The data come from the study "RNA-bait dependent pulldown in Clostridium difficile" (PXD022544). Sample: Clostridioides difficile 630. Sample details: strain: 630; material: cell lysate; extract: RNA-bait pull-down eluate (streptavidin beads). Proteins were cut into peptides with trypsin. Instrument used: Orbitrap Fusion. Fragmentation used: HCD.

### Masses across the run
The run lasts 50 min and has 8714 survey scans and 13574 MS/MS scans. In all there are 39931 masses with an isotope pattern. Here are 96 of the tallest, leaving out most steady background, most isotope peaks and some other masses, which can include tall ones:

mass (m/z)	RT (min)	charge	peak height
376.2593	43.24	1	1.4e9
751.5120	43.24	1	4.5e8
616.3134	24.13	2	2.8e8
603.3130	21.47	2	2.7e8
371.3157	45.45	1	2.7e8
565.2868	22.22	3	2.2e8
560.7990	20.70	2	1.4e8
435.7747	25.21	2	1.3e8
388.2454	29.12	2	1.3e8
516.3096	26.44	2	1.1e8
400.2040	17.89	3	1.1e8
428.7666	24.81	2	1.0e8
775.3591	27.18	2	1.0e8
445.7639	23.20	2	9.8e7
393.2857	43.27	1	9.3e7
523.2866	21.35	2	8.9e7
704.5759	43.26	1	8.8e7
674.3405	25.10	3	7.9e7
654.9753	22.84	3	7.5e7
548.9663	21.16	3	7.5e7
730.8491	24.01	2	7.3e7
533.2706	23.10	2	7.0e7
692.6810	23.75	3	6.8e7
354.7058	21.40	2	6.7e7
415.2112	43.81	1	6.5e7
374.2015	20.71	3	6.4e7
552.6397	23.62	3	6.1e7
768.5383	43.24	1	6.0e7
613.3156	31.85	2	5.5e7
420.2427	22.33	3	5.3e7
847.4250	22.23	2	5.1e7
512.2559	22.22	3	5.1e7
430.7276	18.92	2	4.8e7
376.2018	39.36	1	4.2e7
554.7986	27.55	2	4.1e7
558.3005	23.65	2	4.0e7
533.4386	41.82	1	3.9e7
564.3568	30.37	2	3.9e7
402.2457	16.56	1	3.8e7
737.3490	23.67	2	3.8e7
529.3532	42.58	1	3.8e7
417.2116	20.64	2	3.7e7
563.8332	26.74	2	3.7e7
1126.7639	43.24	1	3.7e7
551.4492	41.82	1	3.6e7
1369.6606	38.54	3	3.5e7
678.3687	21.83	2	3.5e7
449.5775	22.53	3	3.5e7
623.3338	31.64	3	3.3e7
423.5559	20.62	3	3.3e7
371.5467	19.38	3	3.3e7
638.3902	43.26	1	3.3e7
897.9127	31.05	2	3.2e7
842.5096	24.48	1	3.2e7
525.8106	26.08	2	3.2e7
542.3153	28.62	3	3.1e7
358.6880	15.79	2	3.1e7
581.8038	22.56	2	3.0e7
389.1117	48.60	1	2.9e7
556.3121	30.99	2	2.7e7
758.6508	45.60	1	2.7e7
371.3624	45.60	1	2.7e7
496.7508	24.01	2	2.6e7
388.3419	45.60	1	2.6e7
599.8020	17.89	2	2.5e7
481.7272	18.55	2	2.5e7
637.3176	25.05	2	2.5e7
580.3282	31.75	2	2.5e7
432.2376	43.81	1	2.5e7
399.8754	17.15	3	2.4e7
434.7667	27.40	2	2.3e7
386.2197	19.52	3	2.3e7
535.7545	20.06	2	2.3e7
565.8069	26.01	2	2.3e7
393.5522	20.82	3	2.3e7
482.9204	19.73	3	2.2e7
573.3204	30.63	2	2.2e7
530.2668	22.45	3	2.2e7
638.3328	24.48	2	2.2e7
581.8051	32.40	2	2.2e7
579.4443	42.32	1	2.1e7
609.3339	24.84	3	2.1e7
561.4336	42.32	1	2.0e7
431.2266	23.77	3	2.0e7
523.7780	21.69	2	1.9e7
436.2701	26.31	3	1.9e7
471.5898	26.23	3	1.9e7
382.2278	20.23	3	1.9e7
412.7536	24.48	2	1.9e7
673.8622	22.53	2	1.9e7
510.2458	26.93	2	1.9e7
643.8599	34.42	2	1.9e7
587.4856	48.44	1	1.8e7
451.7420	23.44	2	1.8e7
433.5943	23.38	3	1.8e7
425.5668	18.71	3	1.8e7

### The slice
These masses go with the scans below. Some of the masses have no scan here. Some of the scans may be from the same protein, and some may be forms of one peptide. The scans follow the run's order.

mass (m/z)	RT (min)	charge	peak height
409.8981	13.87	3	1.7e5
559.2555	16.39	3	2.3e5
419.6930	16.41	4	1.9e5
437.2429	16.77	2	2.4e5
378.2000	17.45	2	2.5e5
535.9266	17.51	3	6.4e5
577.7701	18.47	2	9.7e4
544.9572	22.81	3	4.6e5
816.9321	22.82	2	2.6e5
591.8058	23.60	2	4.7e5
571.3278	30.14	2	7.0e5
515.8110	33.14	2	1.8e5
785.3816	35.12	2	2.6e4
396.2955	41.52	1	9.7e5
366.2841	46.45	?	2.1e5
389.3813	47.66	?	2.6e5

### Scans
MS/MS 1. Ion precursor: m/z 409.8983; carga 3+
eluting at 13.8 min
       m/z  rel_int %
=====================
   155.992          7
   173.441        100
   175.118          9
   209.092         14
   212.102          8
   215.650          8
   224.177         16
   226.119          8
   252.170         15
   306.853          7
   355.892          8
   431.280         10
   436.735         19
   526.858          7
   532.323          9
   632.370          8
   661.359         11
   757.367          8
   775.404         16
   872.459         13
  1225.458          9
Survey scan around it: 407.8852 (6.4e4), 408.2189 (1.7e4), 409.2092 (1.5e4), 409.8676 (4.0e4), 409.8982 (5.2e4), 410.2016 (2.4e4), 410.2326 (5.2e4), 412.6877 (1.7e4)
What each peak is:
ion	m/z
y1	175.118
b2-NH3	226.119
y3	431.280
y7(2+)	436.735
y4	532.323
y5	661.359
y6	775.404
y7	872.459
Top hit: NKIPNETKQR
Est. probability: 0.99
Source protein: Cell wall-binding repeat-containing protein (KRQ00_000341, A0A9P4DBS7)

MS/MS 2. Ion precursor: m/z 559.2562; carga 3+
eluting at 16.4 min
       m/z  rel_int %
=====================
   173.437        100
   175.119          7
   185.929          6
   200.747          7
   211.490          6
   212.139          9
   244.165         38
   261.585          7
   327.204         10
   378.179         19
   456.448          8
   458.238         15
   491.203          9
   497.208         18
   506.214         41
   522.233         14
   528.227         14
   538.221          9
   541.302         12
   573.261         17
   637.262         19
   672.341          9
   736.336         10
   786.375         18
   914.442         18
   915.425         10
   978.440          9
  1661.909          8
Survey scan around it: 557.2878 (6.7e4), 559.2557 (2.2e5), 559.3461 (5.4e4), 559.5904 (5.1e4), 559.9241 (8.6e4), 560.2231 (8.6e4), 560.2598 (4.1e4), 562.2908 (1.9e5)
What each peak is:
ion	m/z
y1	175.119
b2-CH4SO	212.139
b7(2+)	378.179
y4-CH4SO	458.238
y4	522.233
y5-CH4SO	573.261
y5	637.262
y6	736.336
y7-CH4SO	786.375
y9	978.440
Top hit: M[+15.9949]KDLGHGANVDEM[+15.9949]AR
Est. probability: 0.90
Source protein: Threonine-phosphate decarboxylase (L-threonine-O-3-phosphate decarboxylase), CobD/CbiB family (cobD, Q180S9)

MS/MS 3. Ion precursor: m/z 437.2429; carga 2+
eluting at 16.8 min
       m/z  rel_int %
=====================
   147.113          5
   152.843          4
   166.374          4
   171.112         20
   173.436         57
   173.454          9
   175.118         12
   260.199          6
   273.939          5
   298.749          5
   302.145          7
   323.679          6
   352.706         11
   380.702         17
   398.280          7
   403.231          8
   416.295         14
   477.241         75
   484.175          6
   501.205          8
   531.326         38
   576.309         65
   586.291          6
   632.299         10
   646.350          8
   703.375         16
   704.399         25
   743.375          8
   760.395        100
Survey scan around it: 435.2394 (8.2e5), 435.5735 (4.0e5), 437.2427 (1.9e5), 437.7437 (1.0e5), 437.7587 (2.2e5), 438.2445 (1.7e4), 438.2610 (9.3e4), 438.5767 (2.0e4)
What each peak is:
ion	m/z
y1	147.113
b2	171.112
y2	260.199
y5(2+)	323.679
y7(2+)	380.702
y3	416.295
y4	531.326
y5	646.350
y6	703.375
y7-NH3	743.375
y7	760.395
Top hit: LGGDDRIK
Est. probability: 0.99
Source protein: Cell wall-binding repeat-containing protein (KRQ00_000341, A0A9P4DBS7)

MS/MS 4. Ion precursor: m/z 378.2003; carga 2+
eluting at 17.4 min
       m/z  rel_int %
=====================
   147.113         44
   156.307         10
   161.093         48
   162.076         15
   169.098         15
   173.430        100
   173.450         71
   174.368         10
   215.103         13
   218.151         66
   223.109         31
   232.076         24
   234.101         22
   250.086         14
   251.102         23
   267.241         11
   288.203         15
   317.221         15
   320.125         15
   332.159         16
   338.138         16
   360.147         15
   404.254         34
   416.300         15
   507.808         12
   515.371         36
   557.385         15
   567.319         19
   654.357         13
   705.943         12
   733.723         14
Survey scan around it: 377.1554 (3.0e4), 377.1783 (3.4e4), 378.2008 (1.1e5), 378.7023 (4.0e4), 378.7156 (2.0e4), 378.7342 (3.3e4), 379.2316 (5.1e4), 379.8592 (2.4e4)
What each peak is:
ion	m/z
y1	147.113
a2	161.093
y2	218.151
y3	317.221
int(SYS-H2O)	320.125
int(SYS)	338.138
y4	404.254
y5	567.319
y6	654.357
Top hit: TSYSVAK
Est. probability: 0.99
Source protein: Cell wall-binding repeat-containing protein (KRQ00_000341, A0A9P4DBS7)

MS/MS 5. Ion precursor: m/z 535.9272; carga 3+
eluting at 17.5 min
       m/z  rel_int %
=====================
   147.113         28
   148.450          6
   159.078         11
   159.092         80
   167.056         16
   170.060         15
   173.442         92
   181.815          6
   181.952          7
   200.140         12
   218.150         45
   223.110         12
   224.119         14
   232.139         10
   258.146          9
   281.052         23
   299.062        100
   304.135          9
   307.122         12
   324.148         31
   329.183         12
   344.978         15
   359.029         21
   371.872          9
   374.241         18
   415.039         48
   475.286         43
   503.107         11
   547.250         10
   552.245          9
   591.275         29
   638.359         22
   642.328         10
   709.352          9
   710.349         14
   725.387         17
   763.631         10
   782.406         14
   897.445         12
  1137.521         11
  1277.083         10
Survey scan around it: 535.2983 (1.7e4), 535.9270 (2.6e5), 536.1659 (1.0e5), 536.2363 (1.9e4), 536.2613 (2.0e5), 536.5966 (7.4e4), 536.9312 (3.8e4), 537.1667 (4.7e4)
What each peak is:
ion	m/z
y1	147.113
W immonium	159.092
y2-H2O	200.140
y2	218.150
int(TGV)	258.146
b2	324.148
int(TGVA)	329.183
y4	374.241
y5	475.286
y6	638.359
b5	709.352
y13(2+)	710.349
y7	725.387
y8	782.406
y9	897.445
y11-NH3	1137.521
Top hit: WHKQEDGSYTGVAK
Est. probability: 0.99
Source protein: DNA-(apurinic or apyrimidinic site) lyase (CD630_01910, Q18CT2)

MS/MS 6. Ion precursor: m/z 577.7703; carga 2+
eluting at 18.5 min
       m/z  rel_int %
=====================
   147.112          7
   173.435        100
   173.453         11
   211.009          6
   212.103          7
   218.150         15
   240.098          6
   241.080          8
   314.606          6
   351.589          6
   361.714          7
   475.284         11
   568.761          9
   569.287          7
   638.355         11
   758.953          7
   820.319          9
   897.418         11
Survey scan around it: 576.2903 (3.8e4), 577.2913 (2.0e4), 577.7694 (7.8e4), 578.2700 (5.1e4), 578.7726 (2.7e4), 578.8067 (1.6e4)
Against scan 5, this peptide measures about 451.23 Da lighter. The peaks in common include that scan's y1, y2, y5 and y6.
What each peak is:
ion	m/z
y1	147.112
y2	218.150
b2-H2O	240.098
b2-NH3	241.080
y5	475.284
parent-H2O(2+)	568.761
y6	638.355
b8-H2O	820.319
y9	897.418
Top hit: QEDGSYTGVAK
Est. probability: 0.99
Source protein: DNA-(apurinic or apyrimidinic site) lyase (CD630_01910, Q18CT2)

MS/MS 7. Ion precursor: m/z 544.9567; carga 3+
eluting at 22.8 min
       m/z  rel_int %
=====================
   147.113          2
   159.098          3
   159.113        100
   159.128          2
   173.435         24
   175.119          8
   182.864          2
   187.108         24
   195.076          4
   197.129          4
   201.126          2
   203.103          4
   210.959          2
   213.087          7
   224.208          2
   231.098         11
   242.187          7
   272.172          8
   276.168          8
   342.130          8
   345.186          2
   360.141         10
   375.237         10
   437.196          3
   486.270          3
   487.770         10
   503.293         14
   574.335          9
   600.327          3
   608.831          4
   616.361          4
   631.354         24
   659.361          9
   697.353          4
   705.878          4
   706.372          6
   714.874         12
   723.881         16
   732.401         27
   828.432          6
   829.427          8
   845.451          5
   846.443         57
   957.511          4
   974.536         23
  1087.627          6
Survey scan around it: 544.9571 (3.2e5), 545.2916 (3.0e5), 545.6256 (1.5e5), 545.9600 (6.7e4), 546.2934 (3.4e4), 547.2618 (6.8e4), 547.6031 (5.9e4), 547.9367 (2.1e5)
What each peak is:
ion	m/z
a2	159.113
y1	175.119
b2	187.108
int(VT)	201.126
int(ET-CO)	203.103
int(ET-H2O)	213.087
int(ET)	231.098
int(LK)	242.187
y2	276.168
int(ETE-H2O)	342.130
int(ETE)	360.141
y3	375.237
y4-NH3	486.270
y9(2+)	487.770
y4	503.293
y5	574.335
y11-NH3(2+)	600.327
y11(2+)	608.831
y6	631.354
y12(2+)	659.361
y13-H2O(2+)	714.874
y13(2+)	723.881
y7	732.401
y8-H2O	828.432
y8-NH3	829.427
y8	846.443
y9-NH3	957.511
y9	974.536
y10	1087.627
Top hit: SVETELKNTGAQVTR
Est. probability: 0.99
Source protein: Cell wall-binding repeat-containing protein (KRQ00_000341, A0A9P4DBS7)

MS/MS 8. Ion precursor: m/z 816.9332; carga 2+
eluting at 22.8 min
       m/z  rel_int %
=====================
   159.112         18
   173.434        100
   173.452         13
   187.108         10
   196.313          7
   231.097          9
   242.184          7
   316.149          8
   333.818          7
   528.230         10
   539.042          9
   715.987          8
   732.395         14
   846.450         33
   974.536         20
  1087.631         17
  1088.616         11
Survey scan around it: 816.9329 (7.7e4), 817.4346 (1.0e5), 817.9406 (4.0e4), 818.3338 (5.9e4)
Same neutral mass as scan 7, in a different charge state and at about the same time. The peaks in common include that scan's b2, y7, y8, y9 and y10.
What each peak is:
ion	m/z
a2	159.112
b2	187.108
int(ET)	231.097
b3	316.149
b5-H2O	528.230
y7	732.395
y8	846.450
y9	974.536
y10	1087.631
Top hit: SVETELKNTGAQVTR
Est. probability: 0.90
Source protein: Cell wall-binding repeat-containing protein (KRQ00_000341, A0A9P4DBS7)

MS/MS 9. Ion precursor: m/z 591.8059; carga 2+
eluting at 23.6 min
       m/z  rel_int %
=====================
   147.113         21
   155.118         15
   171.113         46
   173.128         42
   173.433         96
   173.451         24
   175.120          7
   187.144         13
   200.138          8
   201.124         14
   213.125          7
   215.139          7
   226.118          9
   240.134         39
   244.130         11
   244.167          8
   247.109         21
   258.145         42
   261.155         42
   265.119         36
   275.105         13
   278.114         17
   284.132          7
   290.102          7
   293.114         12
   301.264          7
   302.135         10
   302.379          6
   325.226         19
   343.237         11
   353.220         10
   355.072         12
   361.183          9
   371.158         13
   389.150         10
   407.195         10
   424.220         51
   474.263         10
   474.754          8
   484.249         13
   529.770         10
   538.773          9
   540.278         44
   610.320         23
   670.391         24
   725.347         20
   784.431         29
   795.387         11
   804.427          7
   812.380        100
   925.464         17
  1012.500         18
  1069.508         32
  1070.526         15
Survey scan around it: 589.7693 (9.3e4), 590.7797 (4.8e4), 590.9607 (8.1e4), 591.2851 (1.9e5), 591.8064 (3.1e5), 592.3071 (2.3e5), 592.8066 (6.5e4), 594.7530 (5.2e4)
What each peak is:
ion	m/z
y1	147.113
b2	171.113
int(SI-CO)	173.128
int(SI)	201.124
b3-H2O	240.134
y2-NH3	244.130
b3	258.145
y2	261.155
int(YN)	278.114
int(DSV)	302.135
b4-H2O	353.220
y3-NH3	407.195
y3	424.220
y5	610.320
y6	725.347
y7	812.380
y8	925.464
y9	1012.500
y10	1069.508
Top hit: LGSISDSVYNK
Est. probability: 0.99
Source protein: Cell wall-binding repeat-containing protein (KRQ00_000341, A0A9P4DBS7)

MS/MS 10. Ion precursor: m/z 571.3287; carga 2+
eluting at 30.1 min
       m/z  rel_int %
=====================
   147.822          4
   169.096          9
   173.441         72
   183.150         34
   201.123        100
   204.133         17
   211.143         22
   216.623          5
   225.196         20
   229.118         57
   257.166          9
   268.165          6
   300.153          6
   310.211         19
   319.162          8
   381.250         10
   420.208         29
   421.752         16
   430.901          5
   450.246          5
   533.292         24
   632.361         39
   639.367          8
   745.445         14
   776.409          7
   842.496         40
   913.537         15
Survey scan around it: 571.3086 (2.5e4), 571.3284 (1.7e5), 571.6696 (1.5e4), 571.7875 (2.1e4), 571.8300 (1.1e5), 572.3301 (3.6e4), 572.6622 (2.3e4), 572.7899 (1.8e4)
What each peak is:
ion	m/z
int(AP)	169.096
int(PI-CO)	183.150
a2	201.123
y2	204.133
int(PI)	211.143
b2	229.118
b3	300.153
int(PIV)	310.211
y3	319.162
int(APIV)	381.250
y4	420.208
y8(2+)	421.752
y5	533.292
y6	632.361
int(PIVLTD)	639.367
y7	745.445
y8	842.496
y9	913.537
Top hit: DIAPIVLTDGK
Est. probability: 0.99
Source protein: Cell wall-binding repeat-containing protein (KRQ00_000341, A0A9P4DBS7)

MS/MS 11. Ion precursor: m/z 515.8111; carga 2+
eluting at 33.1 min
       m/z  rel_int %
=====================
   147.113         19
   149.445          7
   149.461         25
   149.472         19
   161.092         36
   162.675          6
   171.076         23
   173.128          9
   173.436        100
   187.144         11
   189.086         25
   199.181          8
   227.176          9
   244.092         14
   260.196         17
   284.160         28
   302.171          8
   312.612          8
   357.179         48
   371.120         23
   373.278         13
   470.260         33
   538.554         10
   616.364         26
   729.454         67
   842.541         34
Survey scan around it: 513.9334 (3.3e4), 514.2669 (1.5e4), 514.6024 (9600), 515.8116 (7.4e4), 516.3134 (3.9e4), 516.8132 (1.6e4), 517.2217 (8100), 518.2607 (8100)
What each peak is:
ion	m/z
y1	147.113
a2	161.092
b2-H2O	171.076
b2	189.086
int(LL-CO)	199.181
int(LL)	227.176
int(NE)	244.092
y2	260.196
b3-H2O	284.160
b3	302.171
y3	373.278
int(LLNE)	470.260
y5	616.364
y6	729.454
y7	842.541
Top hit: STLLNELIK
Est. probability: 0.99
Source protein: GTPase HflX (hflX, Q189Y8)

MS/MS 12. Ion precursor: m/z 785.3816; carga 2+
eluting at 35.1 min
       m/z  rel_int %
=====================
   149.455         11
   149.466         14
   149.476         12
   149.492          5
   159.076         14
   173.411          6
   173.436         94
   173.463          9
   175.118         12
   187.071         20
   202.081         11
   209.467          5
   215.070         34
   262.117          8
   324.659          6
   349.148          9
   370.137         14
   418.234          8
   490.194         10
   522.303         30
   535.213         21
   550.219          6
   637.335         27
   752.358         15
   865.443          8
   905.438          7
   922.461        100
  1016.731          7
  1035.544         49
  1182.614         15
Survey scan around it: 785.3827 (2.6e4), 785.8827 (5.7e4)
What each peak is:
ion	m/z
a2	159.076
y1	175.118
b2	187.071
int(SN)	202.081
int(NF)	262.117
int(SNF)	349.148
b4-H2O	370.137
y4	522.303
b5	535.213
y5	637.335
y6	752.358
y7	865.443
y8-NH3	905.438
y8	922.461
y9	1035.544
y10	1182.614
Top hit: DASNFIGLDDSFIR
Est. probability: 0.99
Source protein: Threonine-phosphate decarboxylase (L-threonine-O-3-phosphate decarboxylase), CobD/CbiB family (cobD, Q180S9)

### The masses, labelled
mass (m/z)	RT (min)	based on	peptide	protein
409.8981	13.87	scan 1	NKIPNETKQR	Cell wall-binding repeat-containing protein (A0A9P4DBS7)
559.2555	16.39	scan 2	M[+15.9949]KDLGHGANVDEM[+15.9949]AR	cobD
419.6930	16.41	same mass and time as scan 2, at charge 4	M[+15.9949]KDLGHGANVDEM[+15.9949]AR	cobD
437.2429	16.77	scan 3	LGGDDRIK	Cell wall-binding repeat-containing protein (A0A9P4DBS7)
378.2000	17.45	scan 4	TSYSVAK	Cell wall-binding repeat-containing protein (A0A9P4DBS7)
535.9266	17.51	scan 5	WHKQEDGSYTGVAK	DNA-(apurinic or apyrimidinic site) lyase (Q18CT2)
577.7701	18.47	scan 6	QEDGSYTGVAK	DNA-(apurinic or apyrimidinic site) lyase (Q18CT2)
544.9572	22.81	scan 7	SVETELKNTGAQVTR	Cell wall-binding repeat-containing protein (A0A9P4DBS7)
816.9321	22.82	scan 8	SVETELKNTGAQVTR	Cell wall-binding repeat-containing protein (A0A9P4DBS7)
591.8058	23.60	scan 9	LGSISDSVYNK	Cell wall-binding repeat-containing protein (A0A9P4DBS7)
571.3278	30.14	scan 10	DIAPIVLTDGK	Cell wall-binding repeat-containing protein (A0A9P4DBS7)
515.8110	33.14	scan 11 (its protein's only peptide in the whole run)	STLLNELIK	hflX (rests on one peptide)
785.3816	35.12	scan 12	DASNFIGLDDSFIR	cobD
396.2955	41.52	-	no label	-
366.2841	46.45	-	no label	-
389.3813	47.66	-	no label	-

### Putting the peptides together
- Scans 1, 3, 4, 7, 8, 9 and 10: 6 peptides of Cell wall-binding repeat-containing protein (KRQ00_000341, A0A9P4DBS7). These scans cover residues 85-94, 113-142, 175-185 and 285-295 of its 480 residues.
- Scans 2 and 12: 2 peptides of Threonine-phosphate decarboxylase (L-threonine-O-3-phosphate decarboxylase), CobD/CbiB family (cobD, Q180S9). These scans cover residues 1-15 and 321-334 of its 356 residues.
- Scans 5 and 6: 2 peptides of DNA-(apurinic or apyrimidinic site) lyase (CD630_01910, Q18CT2). These scans cover residues 32-45 of its 291 residues.